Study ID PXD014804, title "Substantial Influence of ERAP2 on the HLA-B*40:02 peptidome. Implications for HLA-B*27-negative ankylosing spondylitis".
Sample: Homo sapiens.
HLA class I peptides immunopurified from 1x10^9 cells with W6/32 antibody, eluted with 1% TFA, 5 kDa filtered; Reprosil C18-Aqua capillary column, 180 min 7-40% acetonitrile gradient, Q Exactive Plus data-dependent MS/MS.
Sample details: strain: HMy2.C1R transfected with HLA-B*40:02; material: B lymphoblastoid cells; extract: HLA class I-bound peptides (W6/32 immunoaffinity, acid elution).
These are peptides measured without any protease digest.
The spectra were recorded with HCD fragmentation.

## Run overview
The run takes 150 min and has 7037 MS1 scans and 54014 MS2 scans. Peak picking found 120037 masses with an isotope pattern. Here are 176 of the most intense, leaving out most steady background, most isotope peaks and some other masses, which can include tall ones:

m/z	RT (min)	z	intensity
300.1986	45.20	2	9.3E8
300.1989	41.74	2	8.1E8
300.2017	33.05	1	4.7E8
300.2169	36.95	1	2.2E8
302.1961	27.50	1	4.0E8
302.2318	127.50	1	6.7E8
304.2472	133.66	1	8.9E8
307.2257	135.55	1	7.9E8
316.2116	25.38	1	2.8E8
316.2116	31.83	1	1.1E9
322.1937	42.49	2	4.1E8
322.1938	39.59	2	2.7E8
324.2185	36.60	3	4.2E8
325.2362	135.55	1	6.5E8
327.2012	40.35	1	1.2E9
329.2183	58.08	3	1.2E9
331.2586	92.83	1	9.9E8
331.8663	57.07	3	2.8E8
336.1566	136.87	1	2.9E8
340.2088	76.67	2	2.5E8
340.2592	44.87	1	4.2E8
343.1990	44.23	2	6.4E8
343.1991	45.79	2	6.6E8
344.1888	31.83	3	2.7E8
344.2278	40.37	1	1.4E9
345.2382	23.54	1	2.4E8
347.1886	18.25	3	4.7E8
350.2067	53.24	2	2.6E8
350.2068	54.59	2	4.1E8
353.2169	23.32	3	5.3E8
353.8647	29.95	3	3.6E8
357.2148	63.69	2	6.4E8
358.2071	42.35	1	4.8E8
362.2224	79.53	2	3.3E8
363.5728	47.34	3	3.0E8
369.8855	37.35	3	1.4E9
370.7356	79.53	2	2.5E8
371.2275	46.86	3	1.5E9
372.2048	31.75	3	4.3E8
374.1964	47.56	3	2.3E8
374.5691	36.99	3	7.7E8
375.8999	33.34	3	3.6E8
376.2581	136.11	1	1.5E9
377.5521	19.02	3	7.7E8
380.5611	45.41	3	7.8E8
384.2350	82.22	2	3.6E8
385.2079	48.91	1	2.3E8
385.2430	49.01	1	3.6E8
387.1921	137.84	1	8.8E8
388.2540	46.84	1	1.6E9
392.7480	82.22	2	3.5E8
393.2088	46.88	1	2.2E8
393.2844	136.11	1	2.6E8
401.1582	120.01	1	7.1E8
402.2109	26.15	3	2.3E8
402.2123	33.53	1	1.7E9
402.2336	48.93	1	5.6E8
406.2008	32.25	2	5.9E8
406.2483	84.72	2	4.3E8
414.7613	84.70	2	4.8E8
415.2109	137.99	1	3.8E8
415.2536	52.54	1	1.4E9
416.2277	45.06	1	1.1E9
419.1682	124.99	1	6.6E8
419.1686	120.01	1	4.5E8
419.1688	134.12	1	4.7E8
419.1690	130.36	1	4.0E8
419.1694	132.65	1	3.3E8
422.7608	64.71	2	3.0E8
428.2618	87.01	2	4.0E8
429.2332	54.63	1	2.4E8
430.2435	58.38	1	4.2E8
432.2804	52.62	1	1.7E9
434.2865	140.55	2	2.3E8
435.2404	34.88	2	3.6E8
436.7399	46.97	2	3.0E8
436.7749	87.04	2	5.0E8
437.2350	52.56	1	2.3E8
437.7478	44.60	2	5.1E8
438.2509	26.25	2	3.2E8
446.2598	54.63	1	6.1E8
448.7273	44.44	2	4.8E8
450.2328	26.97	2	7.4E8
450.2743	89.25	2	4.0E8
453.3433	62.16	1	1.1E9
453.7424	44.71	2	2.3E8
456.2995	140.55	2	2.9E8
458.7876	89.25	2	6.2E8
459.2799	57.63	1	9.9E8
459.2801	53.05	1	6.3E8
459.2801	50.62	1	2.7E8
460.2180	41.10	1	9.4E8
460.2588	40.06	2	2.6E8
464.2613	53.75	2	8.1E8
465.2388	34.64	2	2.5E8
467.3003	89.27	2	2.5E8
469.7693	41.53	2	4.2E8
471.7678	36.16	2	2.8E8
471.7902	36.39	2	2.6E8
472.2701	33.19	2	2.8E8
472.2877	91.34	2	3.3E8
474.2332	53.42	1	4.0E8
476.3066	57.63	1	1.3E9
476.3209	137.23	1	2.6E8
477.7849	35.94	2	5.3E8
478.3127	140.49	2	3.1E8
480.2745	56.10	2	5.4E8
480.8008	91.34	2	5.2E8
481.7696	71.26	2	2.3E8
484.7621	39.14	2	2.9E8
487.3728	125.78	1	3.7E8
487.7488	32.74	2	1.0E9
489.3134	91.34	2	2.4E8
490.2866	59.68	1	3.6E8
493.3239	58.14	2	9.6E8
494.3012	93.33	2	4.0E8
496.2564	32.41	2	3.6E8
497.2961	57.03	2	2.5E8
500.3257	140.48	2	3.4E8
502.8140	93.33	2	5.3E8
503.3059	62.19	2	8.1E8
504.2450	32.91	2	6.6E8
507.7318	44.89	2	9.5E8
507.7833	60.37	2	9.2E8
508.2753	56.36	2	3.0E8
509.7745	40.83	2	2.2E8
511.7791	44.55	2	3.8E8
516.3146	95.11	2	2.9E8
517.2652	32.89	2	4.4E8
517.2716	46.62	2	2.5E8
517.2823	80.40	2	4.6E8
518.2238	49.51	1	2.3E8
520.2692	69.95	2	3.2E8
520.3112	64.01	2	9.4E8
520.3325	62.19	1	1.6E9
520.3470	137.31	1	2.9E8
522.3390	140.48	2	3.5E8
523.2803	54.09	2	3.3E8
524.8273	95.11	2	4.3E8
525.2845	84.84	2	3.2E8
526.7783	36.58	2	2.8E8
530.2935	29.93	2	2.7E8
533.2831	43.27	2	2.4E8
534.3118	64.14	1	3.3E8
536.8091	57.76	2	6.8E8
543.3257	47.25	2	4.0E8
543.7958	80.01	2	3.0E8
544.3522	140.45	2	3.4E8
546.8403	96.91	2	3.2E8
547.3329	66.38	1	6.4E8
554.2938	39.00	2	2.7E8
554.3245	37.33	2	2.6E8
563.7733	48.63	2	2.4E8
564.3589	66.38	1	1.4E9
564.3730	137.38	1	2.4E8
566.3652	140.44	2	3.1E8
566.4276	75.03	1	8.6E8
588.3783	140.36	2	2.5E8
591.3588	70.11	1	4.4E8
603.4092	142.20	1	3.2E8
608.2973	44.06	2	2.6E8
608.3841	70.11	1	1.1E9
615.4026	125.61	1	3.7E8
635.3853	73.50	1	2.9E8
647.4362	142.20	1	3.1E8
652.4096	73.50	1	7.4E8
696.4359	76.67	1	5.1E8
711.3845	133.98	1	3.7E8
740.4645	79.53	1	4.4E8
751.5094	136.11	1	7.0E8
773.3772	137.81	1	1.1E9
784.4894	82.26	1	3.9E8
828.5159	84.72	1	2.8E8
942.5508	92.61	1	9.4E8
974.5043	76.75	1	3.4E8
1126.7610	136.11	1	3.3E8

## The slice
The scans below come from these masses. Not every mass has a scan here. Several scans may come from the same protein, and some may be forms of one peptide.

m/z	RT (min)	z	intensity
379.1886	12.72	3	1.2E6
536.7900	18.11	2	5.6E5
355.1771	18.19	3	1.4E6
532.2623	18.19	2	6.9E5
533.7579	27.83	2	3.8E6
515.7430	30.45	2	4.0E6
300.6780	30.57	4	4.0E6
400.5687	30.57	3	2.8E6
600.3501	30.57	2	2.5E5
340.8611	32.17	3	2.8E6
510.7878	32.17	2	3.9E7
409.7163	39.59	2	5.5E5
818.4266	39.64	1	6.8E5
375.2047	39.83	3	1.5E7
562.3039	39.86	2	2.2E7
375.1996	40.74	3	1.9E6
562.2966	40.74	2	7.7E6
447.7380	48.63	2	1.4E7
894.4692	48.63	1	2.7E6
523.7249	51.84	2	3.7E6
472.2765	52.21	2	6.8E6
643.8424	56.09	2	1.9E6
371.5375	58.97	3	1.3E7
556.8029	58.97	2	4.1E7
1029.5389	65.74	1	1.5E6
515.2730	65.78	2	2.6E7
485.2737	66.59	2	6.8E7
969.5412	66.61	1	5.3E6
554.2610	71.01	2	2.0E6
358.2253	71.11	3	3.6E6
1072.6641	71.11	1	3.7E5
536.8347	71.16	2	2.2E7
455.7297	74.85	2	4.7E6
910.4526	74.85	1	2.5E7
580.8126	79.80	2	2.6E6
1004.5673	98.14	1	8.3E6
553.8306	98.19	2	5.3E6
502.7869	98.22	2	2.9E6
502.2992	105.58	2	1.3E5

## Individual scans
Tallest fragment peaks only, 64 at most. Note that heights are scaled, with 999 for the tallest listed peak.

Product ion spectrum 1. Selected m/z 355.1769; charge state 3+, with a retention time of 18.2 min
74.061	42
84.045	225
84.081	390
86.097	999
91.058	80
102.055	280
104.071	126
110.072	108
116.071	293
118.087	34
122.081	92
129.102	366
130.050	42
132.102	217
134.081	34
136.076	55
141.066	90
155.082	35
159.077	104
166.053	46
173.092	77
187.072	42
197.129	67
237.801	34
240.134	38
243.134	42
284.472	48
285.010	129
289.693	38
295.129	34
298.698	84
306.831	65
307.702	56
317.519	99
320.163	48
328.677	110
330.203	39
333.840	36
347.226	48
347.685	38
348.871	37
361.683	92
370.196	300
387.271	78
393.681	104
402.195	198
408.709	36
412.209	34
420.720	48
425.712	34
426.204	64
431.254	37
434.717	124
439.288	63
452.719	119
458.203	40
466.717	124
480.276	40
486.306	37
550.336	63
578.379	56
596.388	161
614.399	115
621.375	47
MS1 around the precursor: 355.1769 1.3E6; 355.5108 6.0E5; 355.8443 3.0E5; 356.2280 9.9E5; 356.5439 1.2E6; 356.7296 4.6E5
Explained peaks: y1 +L at 132.102 | b6++ at 328.677 | b7++ +M[Oxidation] at 402.195 | b8++ +E at 466.717 | y2-H2O at 243.134 | b2-H2O at 240.134 | b6-NH3++ at 320.163 | b7-NH3++ at 393.681 | b8-NH3++ at 458.203 | imm E-H2O at 84.045 | imm K-NH3 at 84.081 | imm L/I at 86.097 | imm E at 102.055
Best candidate: KERANGM[Oxidation]EL (probable, 90%)
Source protein: Transformer-2 protein homolog beta (TRA2B, P62995)

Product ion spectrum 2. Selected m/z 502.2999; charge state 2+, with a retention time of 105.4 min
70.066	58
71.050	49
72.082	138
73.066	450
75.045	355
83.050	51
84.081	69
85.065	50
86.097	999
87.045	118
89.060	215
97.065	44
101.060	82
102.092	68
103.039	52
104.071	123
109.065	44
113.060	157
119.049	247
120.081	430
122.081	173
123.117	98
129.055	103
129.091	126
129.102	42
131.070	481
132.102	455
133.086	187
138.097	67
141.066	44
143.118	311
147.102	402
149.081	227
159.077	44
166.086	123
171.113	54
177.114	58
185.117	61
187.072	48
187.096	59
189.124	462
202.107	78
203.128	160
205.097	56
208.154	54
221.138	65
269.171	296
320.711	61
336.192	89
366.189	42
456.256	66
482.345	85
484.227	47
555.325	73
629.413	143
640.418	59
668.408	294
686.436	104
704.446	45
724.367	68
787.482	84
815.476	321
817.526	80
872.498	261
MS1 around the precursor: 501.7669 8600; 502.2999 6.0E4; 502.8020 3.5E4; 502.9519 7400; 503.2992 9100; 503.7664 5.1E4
Explained peaks: y1 +I at 132.102 | y2 +G at 189.124 | y3 +F at 336.192 | y6 +RVL at 704.446 | y7 +L at 817.526 | b2 +AD at 187.072 | b4 +LR at 456.256 | b5 +V at 555.325 | b6 +L at 668.408 | b7 +F at 815.476 | b8 +G at 872.498 | y2-H2O at 171.113 | a2 at 159.077 | a6 at 640.418 | a7 at 787.482 | int. LRVL at 482.345 | imm V at 72.082 | imm L/I at 86.097 | imm F at 120.081
Best candidate: ADLRVLFGI (secure, 99%)
Source protein: Transcription termination factor 2 (TTF2, Q9UNY4)

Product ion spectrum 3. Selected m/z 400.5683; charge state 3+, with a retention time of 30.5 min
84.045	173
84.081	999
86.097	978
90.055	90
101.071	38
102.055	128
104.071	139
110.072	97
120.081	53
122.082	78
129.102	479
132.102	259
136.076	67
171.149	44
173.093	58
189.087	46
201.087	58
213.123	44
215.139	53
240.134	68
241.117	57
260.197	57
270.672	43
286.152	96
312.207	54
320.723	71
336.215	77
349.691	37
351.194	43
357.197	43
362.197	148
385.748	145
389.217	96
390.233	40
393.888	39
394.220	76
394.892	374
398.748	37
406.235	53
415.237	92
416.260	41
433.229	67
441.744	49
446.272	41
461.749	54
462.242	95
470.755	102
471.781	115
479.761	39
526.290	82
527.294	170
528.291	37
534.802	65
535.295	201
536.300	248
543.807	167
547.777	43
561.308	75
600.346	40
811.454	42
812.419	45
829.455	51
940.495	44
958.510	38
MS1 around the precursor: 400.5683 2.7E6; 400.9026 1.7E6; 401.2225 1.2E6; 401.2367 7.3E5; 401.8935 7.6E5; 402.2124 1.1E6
Explained peaks: y1 +L at 132.102 | y2 +K at 260.197 | y4 +FE at 536.300 | y6 +HR at 829.455 | y6++ at 415.237 | y7++ +L at 471.781 | b6 at 811.454 | b6++ at 406.235 | b7 +E at 940.495 | b7++ at 470.755 | b8++ +K at 534.802 | y8-H2O++ at 527.294 | b2-H2O at 240.134 | b2-NH3 at 241.117 | b7-H2O++ at 461.749 | b7-NH3++ at 462.242 | b8-NH3++ at 526.290 | p-NH3+++ at 394.892 | p++ at 600.346 | imm E-H2O at 84.045 | imm K-NH3 at 84.081 | imm L/I at 86.097 | imm E at 102.055 | imm H at 110.072 | imm F at 120.081
Best candidate: KELHRFEKL (secure, 99%)
Source protein: Formin-like protein 3 (FMNL3, Q8IVF7)

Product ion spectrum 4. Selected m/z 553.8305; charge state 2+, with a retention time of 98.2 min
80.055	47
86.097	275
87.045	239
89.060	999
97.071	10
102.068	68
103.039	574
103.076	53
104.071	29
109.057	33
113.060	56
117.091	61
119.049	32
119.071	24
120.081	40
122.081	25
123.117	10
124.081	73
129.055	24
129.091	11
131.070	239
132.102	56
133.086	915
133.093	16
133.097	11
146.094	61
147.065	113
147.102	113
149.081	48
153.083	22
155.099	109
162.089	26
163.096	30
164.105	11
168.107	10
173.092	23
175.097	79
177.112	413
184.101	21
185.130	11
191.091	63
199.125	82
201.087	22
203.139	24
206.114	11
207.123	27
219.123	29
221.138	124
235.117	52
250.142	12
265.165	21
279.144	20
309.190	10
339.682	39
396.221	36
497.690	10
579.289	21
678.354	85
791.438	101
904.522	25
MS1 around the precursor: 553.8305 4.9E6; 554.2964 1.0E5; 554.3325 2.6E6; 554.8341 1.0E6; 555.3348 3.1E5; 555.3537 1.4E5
Explained peaks: nothing assigned
Best candidate: no confident match

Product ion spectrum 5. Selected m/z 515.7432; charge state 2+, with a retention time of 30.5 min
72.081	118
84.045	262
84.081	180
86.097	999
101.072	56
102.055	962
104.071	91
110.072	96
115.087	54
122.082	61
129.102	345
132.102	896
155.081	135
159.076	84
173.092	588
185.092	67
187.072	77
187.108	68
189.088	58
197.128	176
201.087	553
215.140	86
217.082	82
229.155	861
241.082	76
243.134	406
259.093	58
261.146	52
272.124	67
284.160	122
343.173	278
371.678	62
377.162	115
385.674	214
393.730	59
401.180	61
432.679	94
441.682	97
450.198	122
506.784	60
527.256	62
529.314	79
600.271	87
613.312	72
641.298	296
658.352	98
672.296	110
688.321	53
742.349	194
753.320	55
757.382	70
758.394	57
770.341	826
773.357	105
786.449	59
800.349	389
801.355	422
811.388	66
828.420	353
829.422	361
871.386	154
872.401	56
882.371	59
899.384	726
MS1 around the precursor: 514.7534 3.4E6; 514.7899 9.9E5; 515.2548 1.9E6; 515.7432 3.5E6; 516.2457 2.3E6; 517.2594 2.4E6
Explained peaks: y1 +I at 132.102 | y2 +E at 261.146 | y6 at 688.321 | b2 +GE at 187.072 | b3 +R at 343.173 | b5 +PS at 527.256 | b6 +N at 641.298 | b7 +E at 770.341 | b7++ at 385.674 | b8 +E at 899.384 | b8++ at 450.198 | y2-H2O at 243.134 | b7-NH3 at 753.320 | b7-NH3++ at 377.162 | b8-NH3 at 882.371 | b8-NH3++ at 441.682 | a2 at 159.076 | a7 at 742.349 | a8 at 871.386 | imm E-H2O at 84.045 | imm L/I at 86.097 | imm E at 102.055
Best candidate: GERPSNEEI (secure, 99%)
Source protein: Mitochondrial proton/calcium exchanger protein (LETM1, O95202)
Another precursor seems to contribute: AEAERDQPL (2+), giving b2 at 201.087 | y2 at 229.155 | b3 at 272.124 | b6 at 672.296 | y6 at 757.382 | b7 at 800.349 | y7 at 828.420

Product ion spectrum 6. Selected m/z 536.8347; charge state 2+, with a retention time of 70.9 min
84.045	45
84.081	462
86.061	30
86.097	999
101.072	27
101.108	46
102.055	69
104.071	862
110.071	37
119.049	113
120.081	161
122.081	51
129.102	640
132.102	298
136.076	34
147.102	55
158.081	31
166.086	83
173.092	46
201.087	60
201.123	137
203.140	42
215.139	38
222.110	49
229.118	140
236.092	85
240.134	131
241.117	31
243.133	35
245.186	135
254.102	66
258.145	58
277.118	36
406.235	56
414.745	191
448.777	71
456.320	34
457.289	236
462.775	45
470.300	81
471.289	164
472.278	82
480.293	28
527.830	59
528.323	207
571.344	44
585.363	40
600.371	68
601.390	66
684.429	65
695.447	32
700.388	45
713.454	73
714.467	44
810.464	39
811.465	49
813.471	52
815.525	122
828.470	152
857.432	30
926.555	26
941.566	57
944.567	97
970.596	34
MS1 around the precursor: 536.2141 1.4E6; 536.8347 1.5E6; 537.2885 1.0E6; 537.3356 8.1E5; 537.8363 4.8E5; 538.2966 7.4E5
Explained peaks: y1 +L at 132.102 | y2 +I at 245.186 | y5 +KID at 601.390 | y6 +L at 714.467 | y7 +T at 815.525 | y8 +E at 944.567 | b2 +KE at 258.145 | b4 +TL at 472.278 | b5 +K at 600.371 | b6 +I at 713.454 | b7++ +D at 414.745 | b8 +I at 941.566 | b8++ at 471.289 | y8-H2O at 926.555 | b2-H2O at 240.134 | b2-NH3 at 241.117 | b6-H2O at 695.447 | b7-H2O at 810.464 | b7-NH3++ at 406.235 | b8-NH3++ at 462.775 | a1 at 101.108 | p-H2O++ at 527.830 | p-NH3++ at 528.323 | int. ID-CO at 201.123 | int. TL at 215.139 | int. ID at 229.118 | int. TLKI at 456.320 | int. LKID at 470.300 | imm E-H2O at 84.045 | imm K-NH3 at 84.081 | imm L/I at 86.097 | imm E at 102.055
Best candidate: KETLKIDIL (secure, 99%)
Source protein: Gamma-interferon-inducible protein 16 (IFI16, Q16666)

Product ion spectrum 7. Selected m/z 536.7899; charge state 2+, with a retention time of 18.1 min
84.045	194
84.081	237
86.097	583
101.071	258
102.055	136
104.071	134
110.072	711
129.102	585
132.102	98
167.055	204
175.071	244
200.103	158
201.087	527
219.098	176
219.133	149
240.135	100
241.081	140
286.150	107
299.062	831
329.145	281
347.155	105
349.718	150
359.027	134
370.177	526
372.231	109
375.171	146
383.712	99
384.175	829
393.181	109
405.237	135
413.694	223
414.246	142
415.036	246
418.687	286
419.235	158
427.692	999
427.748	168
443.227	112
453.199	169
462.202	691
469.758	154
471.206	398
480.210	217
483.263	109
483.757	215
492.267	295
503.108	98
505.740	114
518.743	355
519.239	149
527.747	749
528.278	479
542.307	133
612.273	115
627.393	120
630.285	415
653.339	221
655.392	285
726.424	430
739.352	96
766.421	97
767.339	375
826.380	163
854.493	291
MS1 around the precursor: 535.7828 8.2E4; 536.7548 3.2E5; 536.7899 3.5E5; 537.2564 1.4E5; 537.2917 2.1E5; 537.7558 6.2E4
Explained peaks: y2 +EA at 219.098 | y3 +Q at 347.155 | b2 +RE at 286.150 | b3 +K at 414.246 | b4 +Q at 542.307 | b5 +L at 655.392 | b6 +A at 726.424 | b7 +Q at 854.493 | b7++ at 427.748 | b8++ +E at 492.267 | y2-H2O at 201.087 | y3-H2O at 329.145 | b7-NH3++ at 419.235 | b8-H2O++ at 483.263 | b8-NH3++ at 483.757 | a5 at 627.393 | p-NH3++ at 528.278 | imm E-H2O at 84.045 | imm K-NH3 at 84.081 | imm L/I at 86.097 | imm Q at 101.071 | imm E at 102.055
Best candidate: REKQLAQEA (secure, 99%)
Source protein: Formin-like protein 3 (FMNL3, Q8IVF7)

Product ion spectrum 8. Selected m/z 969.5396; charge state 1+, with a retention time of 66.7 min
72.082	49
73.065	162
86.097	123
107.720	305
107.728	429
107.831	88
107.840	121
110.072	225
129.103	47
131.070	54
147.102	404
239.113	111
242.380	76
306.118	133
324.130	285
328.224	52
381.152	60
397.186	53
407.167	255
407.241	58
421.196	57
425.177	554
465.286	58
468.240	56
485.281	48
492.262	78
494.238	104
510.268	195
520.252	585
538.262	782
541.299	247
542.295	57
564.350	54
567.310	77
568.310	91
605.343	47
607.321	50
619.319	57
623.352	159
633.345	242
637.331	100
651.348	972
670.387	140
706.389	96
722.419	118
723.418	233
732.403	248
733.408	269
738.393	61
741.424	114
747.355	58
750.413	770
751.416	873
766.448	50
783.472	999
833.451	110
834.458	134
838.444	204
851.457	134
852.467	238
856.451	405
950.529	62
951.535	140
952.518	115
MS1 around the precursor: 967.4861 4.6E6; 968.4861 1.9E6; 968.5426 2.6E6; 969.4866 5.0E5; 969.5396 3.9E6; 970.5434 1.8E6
Explained peaks: y6 at 670.387 | y7 +L at 783.472 | b5 at 468.240 | b6 +V at 567.310 | b7 +R at 723.418 | b8 +D at 838.444 | y4-NH3 at 485.281 | y7-NH3 at 766.448 | b7-NH3 at 706.389 | p-H2O at 951.535 | p-NH3 at 952.518 | imm V at 72.082 | imm L/I at 86.097
Best candidate: GELPAVRDL (secure, 98%)
Source protein: MHC class II transactivator (CIITA, P33076)

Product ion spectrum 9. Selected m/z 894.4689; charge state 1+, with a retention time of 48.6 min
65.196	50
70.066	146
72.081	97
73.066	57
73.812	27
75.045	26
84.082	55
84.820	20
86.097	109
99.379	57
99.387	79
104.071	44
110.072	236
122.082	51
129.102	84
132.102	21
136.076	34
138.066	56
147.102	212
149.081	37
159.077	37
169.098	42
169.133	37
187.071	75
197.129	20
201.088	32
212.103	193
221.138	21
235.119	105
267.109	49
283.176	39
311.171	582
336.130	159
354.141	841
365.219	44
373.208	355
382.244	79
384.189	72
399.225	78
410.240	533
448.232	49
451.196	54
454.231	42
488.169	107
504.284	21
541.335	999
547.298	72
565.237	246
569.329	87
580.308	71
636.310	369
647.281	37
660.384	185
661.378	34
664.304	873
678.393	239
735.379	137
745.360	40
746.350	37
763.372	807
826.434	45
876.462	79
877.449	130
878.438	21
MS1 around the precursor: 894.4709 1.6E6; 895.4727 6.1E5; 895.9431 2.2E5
Explained peaks: y1 +L at 132.102 | y5 at 541.335 | y6 +H at 678.393 | b3 +SEH at 354.141 | b4 +P at 451.196 | b5 +N at 565.237 | b6 +V at 664.304 | b7 +V at 763.372 | b6-NH3 at 647.281 | b7-H2O at 745.360 | b7-NH3 at 746.350 | a6 at 636.310 | a7 at 735.379 | p-H2O at 876.462 | p-NH3 at 877.449 | int. PN at 212.103 | int. HP at 235.119 | int. EH at 267.109 | int. PNV at 311.171 | int. PNVV at 410.240 | int. HPNV at 448.232 | imm P at 70.066 | imm V at 72.081 | imm L/I at 86.097 | imm H at 110.072
Best candidate: SEHPNVVL (secure, 99%)
Source protein: Zinc fingers and homeoboxes protein 1 (ZHX1, Q9UKY1)

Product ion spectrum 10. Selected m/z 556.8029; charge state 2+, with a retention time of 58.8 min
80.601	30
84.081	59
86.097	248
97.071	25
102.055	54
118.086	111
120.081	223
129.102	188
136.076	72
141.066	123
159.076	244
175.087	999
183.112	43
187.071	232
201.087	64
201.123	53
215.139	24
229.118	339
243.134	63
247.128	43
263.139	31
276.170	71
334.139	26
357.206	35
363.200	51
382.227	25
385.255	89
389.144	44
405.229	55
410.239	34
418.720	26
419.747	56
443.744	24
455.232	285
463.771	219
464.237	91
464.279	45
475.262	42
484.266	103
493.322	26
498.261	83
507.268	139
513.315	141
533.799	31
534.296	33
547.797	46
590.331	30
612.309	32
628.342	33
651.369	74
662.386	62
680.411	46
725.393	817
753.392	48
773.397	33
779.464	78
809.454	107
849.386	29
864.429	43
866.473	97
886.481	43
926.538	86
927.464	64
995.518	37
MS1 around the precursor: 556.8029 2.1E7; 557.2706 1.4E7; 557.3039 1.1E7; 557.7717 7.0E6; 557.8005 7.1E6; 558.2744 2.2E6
Explained peaks: y1 +V at 118.086 | y2 +E at 247.128 | y5 +KYL at 651.369 | y6 +K at 779.464 | y7 +F at 926.538 | y7++ at 463.771 | b2 +GE at 187.071 | b3 +F at 334.139 | b5 +KK at 590.331 | b6 +Y at 753.392 | b7 +L at 866.473 | b8 +E at 995.518 | b8++ at 498.261 | y2-H2O at 229.118 | a2 at 159.076 | a6 at 725.393 | p-H2O++ at 547.797 | imm K-NH3 at 84.081 | imm L/I at 86.097 | imm E at 102.055 | imm F at 120.081 | imm Y at 136.076
Best candidate: GEFKKYLEV (secure, 99%)
Source protein: Importin subunit beta-1 (KPNB1, Q14974)

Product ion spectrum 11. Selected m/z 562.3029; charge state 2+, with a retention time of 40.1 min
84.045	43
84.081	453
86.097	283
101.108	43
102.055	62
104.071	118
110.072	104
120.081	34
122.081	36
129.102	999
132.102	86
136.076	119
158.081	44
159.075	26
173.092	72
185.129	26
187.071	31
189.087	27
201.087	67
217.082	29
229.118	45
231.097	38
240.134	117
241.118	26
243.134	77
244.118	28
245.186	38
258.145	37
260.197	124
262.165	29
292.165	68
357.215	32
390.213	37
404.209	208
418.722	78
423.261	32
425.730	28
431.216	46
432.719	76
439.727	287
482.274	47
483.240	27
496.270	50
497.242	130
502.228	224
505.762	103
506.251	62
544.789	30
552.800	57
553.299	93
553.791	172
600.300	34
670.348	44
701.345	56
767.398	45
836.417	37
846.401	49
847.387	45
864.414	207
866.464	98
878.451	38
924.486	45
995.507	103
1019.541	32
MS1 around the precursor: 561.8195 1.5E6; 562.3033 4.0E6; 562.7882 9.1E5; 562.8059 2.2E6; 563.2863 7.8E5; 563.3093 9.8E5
Explained peaks: y1 +L at 132.102 | y2 +K at 260.197 | y3 +Y at 423.261 | y6 +NET at 767.398 | y7 +V at 866.464 | y8 +E at 995.507 | b2 +KE at 258.145 | b3 +V at 357.215 | b5 +NE at 600.300 | b6 +T at 701.345 | b7 +Y at 864.414 | b2-H2O at 240.134 | b2-NH3 at 241.118 | b7-H2O at 846.401 | b7-NH3 at 847.387 | a1 at 101.108 | a7 at 836.417 | p-H2O++ at 553.299 | p-NH3++ at 553.791 | imm E-H2O at 84.045 | imm K-NH3 at 84.081 | imm L/I at 86.097 | imm E at 102.055 | imm Y at 136.076
Best candidate: KEVNETYKL (secure, 99%)
Source protein: Protein mono-ADP-ribosyltransferase PARP14 (PARP14, Q460N5)

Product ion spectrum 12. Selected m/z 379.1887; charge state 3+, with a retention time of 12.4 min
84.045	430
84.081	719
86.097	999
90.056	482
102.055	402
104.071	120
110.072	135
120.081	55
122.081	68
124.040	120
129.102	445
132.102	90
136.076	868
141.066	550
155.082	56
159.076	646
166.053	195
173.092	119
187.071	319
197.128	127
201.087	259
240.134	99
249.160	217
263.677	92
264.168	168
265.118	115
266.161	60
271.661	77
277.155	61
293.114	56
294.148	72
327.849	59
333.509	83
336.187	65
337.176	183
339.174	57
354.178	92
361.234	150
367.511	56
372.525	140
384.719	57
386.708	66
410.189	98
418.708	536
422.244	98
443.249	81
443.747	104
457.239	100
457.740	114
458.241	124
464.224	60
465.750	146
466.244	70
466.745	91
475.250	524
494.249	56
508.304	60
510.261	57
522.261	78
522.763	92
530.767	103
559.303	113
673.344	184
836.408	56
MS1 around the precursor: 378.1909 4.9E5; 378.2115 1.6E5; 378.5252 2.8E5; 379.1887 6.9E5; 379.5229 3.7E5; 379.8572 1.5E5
Explained peaks: y1 +M[Oxidation] at 166.053 | y2 +K at 294.148 | y3 +K at 422.244 | y4 +H at 559.303 | y5 +N at 673.344 | y5++ at 337.176 | y6 +Y at 836.408 | y6++ at 418.708 | y7++ +I at 475.250 | b2 +GE at 187.071 | y6-CH4SO++ at 386.708 | y7-CH4SO++ at 443.249 | y8-H2O++ at 530.767 | a2 at 159.076 | int. IY-CO at 249.160 | int. HK at 266.161 | int. IY at 277.155 | imm E-H2O at 84.045 | imm K-NH3 at 84.081 | imm L/I at 86.097 | imm E at 102.055 | imm H at 110.072 | imm Y at 136.076
Best candidate: GEIYNHKKM[Oxidation] (secure, 99%)
Source protein: Asparagine synthetase [glutamine-hydrolyzing] (ASNS, P08243)

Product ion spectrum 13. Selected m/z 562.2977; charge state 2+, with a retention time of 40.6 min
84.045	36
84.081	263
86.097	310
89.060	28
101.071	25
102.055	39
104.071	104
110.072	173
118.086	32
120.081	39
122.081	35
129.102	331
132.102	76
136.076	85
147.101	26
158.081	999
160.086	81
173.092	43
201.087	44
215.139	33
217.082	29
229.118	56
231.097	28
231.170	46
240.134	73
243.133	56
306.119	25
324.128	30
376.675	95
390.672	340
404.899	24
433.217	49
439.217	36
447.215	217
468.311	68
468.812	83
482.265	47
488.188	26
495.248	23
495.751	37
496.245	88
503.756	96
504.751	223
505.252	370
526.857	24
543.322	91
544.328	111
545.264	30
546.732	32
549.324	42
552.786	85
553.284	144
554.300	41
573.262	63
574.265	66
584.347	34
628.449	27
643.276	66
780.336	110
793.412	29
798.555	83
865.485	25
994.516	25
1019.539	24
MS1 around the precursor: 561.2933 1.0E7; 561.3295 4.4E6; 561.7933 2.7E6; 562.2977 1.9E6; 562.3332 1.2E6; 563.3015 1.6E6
Explained peaks: y1 +V at 118.086 | y2 +L at 231.170 | b5 at 643.276 | b6 +H at 780.336 | b6++ at 390.672 | b7++ +L at 447.215 | b8++ +L at 503.756 | b8-NH3++ at 495.248 | p-H2O++ at 553.284 | imm E-H2O at 84.045 | imm L/I at 86.097 | imm E at 102.055 | imm H at 110.072
Best candidate: RENENHLLV (probable, 95%)
Source protein: Cyclin-dependent kinase 11A (CDK11A, Q9UQ88) (or a close relative)

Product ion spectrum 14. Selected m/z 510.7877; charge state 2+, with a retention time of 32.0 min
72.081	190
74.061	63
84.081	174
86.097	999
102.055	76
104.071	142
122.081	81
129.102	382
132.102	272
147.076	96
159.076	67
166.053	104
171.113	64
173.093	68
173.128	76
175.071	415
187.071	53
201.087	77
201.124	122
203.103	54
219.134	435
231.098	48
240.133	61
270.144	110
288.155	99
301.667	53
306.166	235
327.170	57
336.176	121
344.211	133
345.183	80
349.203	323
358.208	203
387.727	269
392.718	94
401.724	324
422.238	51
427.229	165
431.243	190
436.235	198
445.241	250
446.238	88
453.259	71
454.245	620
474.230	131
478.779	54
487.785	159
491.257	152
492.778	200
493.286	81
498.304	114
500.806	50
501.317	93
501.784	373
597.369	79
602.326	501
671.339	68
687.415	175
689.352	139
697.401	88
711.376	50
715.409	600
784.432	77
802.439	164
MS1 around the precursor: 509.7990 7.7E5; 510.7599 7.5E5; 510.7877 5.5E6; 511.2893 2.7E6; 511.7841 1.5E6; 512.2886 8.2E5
Explained peaks: y1 +L at 132.102 | y2 +S at 219.134 | y3 +S at 306.166 | b4 at 474.230 | b5 +K at 602.326 | b5++ at 301.667 | b6 +I at 715.409 | b6++ at 358.208 | b7 +S at 802.439 | b7++ at 401.724 | b8++ +S at 445.241 | y2-H2O at 201.124 | y3-H2O at 288.155 | b6-H2O at 697.401 | b6-H2O++ at 349.203 | b7-H2O at 784.432 | b7-H2O++ at 392.718 | b8-H2O++ at 436.235 | a4 at 446.238 | a6 at 687.415 | p-H2O++ at 501.784 | int. SS-CO at 147.076 | int. SS at 175.071 | imm T at 74.061 | imm K-NH3 at 84.081 | imm L/I at 86.097 | imm E at 102.055
Best candidate: RESTKISSL (secure, 99%)
Source protein: Transcription termination factor 2 (TTF2, Q9UNY4)

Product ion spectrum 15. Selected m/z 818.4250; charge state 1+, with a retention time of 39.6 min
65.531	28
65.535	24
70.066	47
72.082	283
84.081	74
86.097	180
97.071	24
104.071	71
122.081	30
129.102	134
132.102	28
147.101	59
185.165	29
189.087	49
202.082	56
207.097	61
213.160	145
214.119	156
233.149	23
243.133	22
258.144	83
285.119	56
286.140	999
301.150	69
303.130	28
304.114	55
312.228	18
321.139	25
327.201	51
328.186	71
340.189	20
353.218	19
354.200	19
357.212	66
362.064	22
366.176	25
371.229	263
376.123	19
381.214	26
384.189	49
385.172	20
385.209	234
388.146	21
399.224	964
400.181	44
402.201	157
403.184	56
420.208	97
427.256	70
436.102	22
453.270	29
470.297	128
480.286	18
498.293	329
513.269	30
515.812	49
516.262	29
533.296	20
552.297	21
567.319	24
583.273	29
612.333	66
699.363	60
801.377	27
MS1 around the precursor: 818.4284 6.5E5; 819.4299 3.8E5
Explained peaks: y2 +ST at 207.097 | y3 +N at 321.139 | y4 +V at 420.208 | y5 +I at 533.296 | b3 +ADV at 286.140 | b4 +I at 399.224 | b5 +V at 498.293 | b6 +N at 612.333 | b7 +S at 699.363 | y2-H2O at 189.087 | y3-H2O at 303.130 | y4-H2O at 402.201 | y4-NH3 at 403.184 | y5-NH3 at 516.262 | b4-H2O at 381.214 | b5-H2O at 480.286 | a3 at 258.144 | a4 at 371.229 | a5 at 470.297 | int. VI-CO at 185.165 | int. NS at 202.082 | int. VI at 213.160 | int. VN at 214.119 | int. VNS at 301.150 | int. VIV at 312.228 | int. IVN at 327.201 | int. DVI at 328.186 | int. DVIV at 427.256 | imm V at 72.082 | imm L/I at 86.097
Best candidate: ADVIVNST (secure, 99%)
Source protein: Protein mono-ADP-ribosyltransferase PARP14 (PARP14, Q460N5)

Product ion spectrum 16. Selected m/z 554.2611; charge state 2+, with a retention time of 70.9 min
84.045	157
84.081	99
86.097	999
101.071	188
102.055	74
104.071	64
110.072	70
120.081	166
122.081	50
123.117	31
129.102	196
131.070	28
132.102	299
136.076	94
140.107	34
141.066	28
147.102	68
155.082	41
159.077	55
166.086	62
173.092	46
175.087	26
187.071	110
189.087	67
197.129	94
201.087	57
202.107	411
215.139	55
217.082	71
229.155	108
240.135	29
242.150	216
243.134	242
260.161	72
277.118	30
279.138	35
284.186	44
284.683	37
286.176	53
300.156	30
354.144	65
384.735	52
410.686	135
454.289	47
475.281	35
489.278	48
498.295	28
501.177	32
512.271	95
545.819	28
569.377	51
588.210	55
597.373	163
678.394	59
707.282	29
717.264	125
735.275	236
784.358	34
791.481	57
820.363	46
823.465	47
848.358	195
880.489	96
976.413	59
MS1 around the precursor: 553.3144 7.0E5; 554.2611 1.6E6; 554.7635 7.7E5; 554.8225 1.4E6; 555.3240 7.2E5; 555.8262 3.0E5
Explained peaks: y1 +I at 132.102 | y2 +Q at 260.161 | b2 +SE at 217.082 | b4 +M[Oxidation]H at 501.177 | b5 +S at 588.210 | b6 +F at 735.275 | b7 +I at 848.358 | b8 +Q at 976.413 | y2-H2O at 242.150 | y2-NH3 at 243.134 | b6-H2O at 717.264 | b7-CH4SO at 784.358 | a2 at 189.087 | a6 at 707.282 | a7 at 820.363 | imm E-H2O at 84.045 | imm L/I at 86.097 | imm Q at 101.071 | imm E at 102.055 | imm H at 110.072 | imm F at 120.081
Best candidate: SEM[Oxidation]HSFIQI (probable, 95%)
Source protein: Gamma-interferon-inducible protein 16 (IFI16, Q16666) (or a close relative)

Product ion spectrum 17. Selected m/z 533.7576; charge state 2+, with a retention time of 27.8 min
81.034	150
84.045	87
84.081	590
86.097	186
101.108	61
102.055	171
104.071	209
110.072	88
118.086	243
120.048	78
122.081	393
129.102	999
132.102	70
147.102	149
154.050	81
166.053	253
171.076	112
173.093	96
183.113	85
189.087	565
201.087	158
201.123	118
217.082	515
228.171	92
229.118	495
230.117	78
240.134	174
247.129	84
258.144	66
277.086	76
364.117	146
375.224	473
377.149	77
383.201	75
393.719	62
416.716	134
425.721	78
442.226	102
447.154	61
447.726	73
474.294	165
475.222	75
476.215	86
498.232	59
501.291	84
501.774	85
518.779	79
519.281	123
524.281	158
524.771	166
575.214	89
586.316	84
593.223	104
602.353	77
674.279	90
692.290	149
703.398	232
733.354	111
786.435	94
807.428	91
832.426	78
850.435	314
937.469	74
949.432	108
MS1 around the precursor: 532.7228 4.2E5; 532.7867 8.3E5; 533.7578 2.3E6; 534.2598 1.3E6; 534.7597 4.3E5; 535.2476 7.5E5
Explained peaks: y1 +V at 118.086 | y2 +E at 247.129 | y3 +K at 375.224 | y4 +V at 474.294 | y5 +Q at 602.353 | y6 +T at 703.398 | y7 +M[Oxidation] at 850.435 | y7++ at 425.721 | b2 +SE at 217.082 | b3 +M[Oxidation] at 364.117 | b5 +TQ at 593.223 | b6 +V at 692.290 | b8 +KE at 949.432 | b8++ at 475.222 | y2-H2O at 229.118 | y7-CH4SO at 786.435 | y7-H2O at 832.426 | y7-CH4SO++ at 393.719 | y7-H2O++ at 416.716 | b4-H2O at 447.154 | b5-H2O at 575.214 | b6-H2O at 674.279 | a2 at 189.087 | int. VK at 228.171 | int. KE-H2O at 240.134 | int. KE at 258.144 | int. EM[Oxidation] at 277.086 | int. M[Oxidation]TQ at 377.149 | int. M[Oxidation]TQV at 476.215 | imm E-H2O at 84.045 | imm K-NH3 at 84.081 | imm K at 101.108 | imm E at 102.055
Best candidate: SEM[Oxidation]TQVKEV (secure, 99%)
Source protein: Sulfite oxidase, mitochondrial (SUOX, P51687)

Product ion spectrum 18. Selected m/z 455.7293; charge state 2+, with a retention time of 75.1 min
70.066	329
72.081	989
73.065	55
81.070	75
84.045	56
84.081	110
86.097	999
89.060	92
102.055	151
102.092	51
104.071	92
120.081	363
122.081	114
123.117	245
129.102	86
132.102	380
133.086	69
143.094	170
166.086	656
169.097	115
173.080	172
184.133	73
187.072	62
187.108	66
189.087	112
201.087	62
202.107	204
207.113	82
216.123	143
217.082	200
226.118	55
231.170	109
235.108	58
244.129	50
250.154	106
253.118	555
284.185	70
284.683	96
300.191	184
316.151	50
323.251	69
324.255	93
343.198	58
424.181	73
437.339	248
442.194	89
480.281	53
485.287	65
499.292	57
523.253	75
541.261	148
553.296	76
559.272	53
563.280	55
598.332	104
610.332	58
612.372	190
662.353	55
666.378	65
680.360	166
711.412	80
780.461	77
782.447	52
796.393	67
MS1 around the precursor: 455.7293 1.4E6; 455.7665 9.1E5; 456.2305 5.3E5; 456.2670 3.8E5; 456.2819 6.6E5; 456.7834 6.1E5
Explained peaks: y1 +F at 166.086 | y2 +S at 253.118 | b2 +SE at 217.082 | b3 +V at 316.151 | b6 +GSV at 559.272 | y2-H2O at 235.108 | b5-H2O at 442.194 | b6-H2O at 541.261 | a2 at 189.087 | int. VGS-H2O at 226.118 | int. VGS at 244.129 | int. VGSV at 343.198 | imm V at 72.081 | imm E-H2O at 84.045 | imm E at 102.055 | imm F at 120.081
Best candidate: SEVGSVVSF (probable, 95%)
Source protein: Cleavage stimulation factor subunit 2 tau variant (CSTF2T, Q9H0L4)

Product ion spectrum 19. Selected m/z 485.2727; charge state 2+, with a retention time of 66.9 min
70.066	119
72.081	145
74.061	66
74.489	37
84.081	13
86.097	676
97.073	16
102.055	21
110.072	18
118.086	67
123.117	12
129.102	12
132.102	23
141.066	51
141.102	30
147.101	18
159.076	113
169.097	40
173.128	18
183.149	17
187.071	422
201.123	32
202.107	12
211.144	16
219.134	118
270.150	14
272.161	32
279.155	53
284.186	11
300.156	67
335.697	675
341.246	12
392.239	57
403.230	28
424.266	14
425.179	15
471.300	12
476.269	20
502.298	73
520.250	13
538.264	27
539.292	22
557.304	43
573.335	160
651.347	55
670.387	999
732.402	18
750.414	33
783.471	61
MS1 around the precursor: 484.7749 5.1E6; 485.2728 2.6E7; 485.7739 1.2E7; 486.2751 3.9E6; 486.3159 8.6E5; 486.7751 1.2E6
Explained peaks: y1 +L at 132.102 | y3 +RD at 403.230 | y4 +V at 502.298 | y5 +A at 573.335 | y6 +P at 670.387 | y6++ at 335.697 | y7 +L at 783.471 | y7++ at 392.239 | b2 +GE at 187.071 | b3 +L at 300.156 | a2 at 159.076 | a3 at 272.161 | p-H2O++ at 476.269 | int. PA-CO at 141.102 | int. PA at 169.097 | int. LP-CO at 183.149 | int. LP at 211.144 | int. PAVR at 424.266 | int. PAVRD at 539.292 | imm P at 70.066 | imm V at 72.081 | imm L/I at 86.097 | imm E at 102.055
Best candidate: GELPAVRDL (secure, 99%)
Source protein: MHC class II transactivator (CIITA, P33076)

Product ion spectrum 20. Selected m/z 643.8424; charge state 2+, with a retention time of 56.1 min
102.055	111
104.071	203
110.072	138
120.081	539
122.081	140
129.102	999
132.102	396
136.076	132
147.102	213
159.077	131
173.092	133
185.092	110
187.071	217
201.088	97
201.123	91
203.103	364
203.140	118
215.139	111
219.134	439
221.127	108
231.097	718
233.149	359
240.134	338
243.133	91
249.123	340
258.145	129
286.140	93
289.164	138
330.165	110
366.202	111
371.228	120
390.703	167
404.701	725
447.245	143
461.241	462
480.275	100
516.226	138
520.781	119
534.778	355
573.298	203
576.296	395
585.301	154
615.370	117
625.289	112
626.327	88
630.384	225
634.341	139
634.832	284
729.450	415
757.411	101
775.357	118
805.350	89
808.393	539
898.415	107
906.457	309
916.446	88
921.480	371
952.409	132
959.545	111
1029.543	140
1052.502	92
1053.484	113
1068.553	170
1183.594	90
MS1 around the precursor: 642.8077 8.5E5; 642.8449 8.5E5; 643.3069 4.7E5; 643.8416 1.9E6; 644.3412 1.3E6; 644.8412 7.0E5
Explained peaks: y2 +TV at 219.134 | y3 +F at 366.202 | y8 at 916.446 | y9 +I at 1029.543 | b2 +KE at 258.145 | b3 +I at 371.228 | b7 at 808.393 | b7++ at 404.701 | b8 +I at 921.480 | b8++ at 461.241 | b9 +F at 1068.553 | b9++ at 534.778 | b10++ +T at 585.301 | y2-H2O at 201.123 | b2-H2O at 240.134 | b10-H2O++ at 576.296 | p-H2O++ at 634.832 | imm E at 102.055 | imm H at 110.072 | imm F at 120.081
Best candidate: KEIENGHIFTV (secure, 99%)
Source protein: Cullin-3 (CUL3, Q13618)

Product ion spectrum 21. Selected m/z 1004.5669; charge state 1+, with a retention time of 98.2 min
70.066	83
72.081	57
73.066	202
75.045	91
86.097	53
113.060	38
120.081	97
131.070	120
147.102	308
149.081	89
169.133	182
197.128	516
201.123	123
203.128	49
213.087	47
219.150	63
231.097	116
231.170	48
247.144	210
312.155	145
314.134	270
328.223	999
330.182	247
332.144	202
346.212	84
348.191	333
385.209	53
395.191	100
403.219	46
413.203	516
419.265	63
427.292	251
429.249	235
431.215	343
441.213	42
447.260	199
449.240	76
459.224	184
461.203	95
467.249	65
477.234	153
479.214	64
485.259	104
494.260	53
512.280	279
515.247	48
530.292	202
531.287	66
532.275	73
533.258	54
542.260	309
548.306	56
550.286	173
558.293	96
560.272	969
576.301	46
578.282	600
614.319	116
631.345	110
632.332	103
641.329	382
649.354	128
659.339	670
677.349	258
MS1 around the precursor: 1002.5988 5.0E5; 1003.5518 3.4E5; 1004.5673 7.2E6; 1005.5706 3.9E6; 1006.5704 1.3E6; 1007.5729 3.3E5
Explained peaks: y2 +VI at 231.170 | y3 +P at 328.223 | y4 +V at 427.292 | b2 +TE at 231.097 | b3 +T at 332.144 | b4 +V at 431.215 | b5 +F at 578.282 | b6 +V at 677.349 | b4-H2O at 413.203 | b5-H2O at 560.272 | b6-H2O at 659.339 | a4 at 403.219 | a5 at 550.286 | a6 at 649.354 | int. VP-CO at 169.133 | int. VP at 197.128 | int. TV at 201.123 | int. VF-CO at 219.150 | int. VF at 247.144 | int. TVF-H2O at 330.182 | int. VFV at 346.212 | int. TVF at 348.191 | int. TVFV at 447.260 | int. ETVF at 477.234 | imm P at 70.066 | imm V at 72.081 | imm L/I at 86.097 | imm F at 120.081
Best candidate: TETVFVPVI (secure, 99%)
Source protein: Protein transport protein Sec24C (SEC24C, P53992)

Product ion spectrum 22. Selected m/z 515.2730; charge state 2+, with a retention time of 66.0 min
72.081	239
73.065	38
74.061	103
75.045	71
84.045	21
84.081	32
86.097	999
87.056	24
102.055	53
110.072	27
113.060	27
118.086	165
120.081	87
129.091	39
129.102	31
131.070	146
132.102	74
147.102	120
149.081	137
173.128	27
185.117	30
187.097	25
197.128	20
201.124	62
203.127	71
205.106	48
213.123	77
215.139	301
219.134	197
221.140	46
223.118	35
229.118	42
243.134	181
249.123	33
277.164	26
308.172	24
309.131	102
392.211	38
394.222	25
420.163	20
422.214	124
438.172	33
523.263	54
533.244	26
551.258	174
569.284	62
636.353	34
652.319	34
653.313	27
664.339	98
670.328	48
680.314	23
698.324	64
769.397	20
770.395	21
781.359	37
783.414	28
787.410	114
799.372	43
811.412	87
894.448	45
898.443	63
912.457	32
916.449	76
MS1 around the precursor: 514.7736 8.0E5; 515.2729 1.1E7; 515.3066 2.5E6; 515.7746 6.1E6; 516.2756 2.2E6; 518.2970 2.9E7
Against scan 20, the neutral mass is about 257.14 Da lighter. The peaks in common include that scan's y2 and y8. Moved by the same mass: that scan's b7 to 551.258 (b5 here), b8 to 664.339 (b6 here), b9 to 811.412 (b7 here).
Explained peaks: y1 +V at 118.086 | y2 +T at 219.134 | y7 at 787.410 | y8 +E at 916.449 | b2 +IE at 243.134 | b5 +NGH at 551.258 | b6 +I at 664.339 | b7 +F at 811.412 | b8 +T at 912.457 | y2-H2O at 201.124 | y7-H2O at 769.397 | y8-H2O at 898.443 | b5-H2O at 533.244 | b8-H2O at 894.448 | a2 at 215.139 | a5 at 523.263 | a7 at 783.414 | int. FT at 249.123 | int. GHI at 308.172 | int. NGH at 309.131 | int. NGHI at 422.214 | int. ENGH at 438.172 | imm V at 72.081 | imm T at 74.061 | imm E-H2O at 84.045 | imm L/I at 86.097 | imm N at 87.056 | imm E at 102.055 | imm H at 110.072 | imm F at 120.081
Best candidate: IENGHIFTV (secure, 99%)
Source protein: Cullin-3 (CUL3, Q13618)

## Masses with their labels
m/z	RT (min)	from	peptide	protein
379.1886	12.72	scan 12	GEIYNHKKM[Oxidation]	ASNS
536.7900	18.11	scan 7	REKQLAQEA	FMNL3
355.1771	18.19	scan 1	KERANGM[Oxidation]EL	TRA2B
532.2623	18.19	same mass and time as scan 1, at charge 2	KERANGM[Oxidation]EL	TRA2B
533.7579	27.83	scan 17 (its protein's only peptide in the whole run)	SEM[Oxidation]TQVKEV	SUOX (rests on one peptide)
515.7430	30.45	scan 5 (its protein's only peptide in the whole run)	GERPSNEEI	LETM1 (rests on one peptide)
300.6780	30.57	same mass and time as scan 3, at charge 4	KELHRFEKL	FMNL3
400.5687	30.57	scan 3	KELHRFEKL	FMNL3
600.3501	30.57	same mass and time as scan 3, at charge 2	KELHRFEKL	FMNL3
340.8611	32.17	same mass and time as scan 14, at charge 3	RESTKISSL	TTF2
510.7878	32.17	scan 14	RESTKISSL	TTF2
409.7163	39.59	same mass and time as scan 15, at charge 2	ADVIVNST	PARP14
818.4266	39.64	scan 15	ADVIVNST	PARP14
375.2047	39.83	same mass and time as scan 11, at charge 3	KEVNETYKL	PARP14
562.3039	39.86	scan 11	KEVNETYKL	PARP14
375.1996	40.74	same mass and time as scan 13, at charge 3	RENENHLLV	CDK11A (or a close relative)
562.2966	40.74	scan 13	RENENHLLV	CDK11A (or a close relative)
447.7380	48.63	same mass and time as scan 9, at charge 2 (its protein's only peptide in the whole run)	SEHPNVVL	ZHX1 (rests on one peptide)
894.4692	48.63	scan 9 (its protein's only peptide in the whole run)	SEHPNVVL	ZHX1 (rests on one peptide)
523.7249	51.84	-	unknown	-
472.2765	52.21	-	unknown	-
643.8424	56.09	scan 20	KEIENGHIFTV	CUL3
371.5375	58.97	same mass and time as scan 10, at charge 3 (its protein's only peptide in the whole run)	GEFKKYLEV	KPNB1 (rests on one peptide)
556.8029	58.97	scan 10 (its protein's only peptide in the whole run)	GEFKKYLEV	KPNB1 (rests on one peptide)
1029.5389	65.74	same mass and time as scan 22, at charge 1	IENGHIFTV	CUL3
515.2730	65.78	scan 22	IENGHIFTV	CUL3
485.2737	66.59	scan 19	GELPAVRDL	CIITA
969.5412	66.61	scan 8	GELPAVRDL	CIITA
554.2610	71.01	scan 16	SEM[Oxidation]HSFIQI	IFI16 (or a close relative)
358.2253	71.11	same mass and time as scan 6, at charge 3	KETLKIDIL	IFI16
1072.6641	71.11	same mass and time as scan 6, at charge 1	KETLKIDIL	IFI16
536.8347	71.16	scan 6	KETLKIDIL	IFI16
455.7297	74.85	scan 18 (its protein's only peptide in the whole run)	SEVGSVVSF	CSTF2T (rests on one peptide)
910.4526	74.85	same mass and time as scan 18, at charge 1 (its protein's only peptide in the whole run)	SEVGSVVSF	CSTF2T (rests on one peptide)
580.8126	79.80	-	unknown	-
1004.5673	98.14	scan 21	TETVFVPVI	SEC24C
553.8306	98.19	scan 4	unknown	-
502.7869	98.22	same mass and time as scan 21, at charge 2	TETVFVPVI	SEC24C
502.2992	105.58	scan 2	ADLRVLFGI	TTF2

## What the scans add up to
- Scans 2 and 14: 2 peptides of Transcription termination factor 2 (TTF2, Q9UNY4). These scans cover residues 988-996 and 1154-1162 of its 1162 residues.
- Scans 3 and 7: 2 peptides of Formin-like protein 3 (FMNL3, Q8IVF7). These scans cover residues 298-306 and 943-951 of its 1028 residues.
- Scans 6 and 16: 2 peptides of Gamma-interferon-inducible protein 16 (IFI16, Q16666). These scans cover residues 299-307 and 380-388 of its 785 residues. 1 of the peptides could also come from a close relative.
- Scans 11 and 15: 2 peptides of Protein mono-ADP-ribosyltransferase PARP14 (PARP14, Q460N5). These scans cover residues 652-660 and 1241-1248 of its 1801 residues.
- Scans 20 and 22: 2 peptides of Cullin-3 (CUL3, Q13618). These scans cover residues 651-661 of its 768 residues.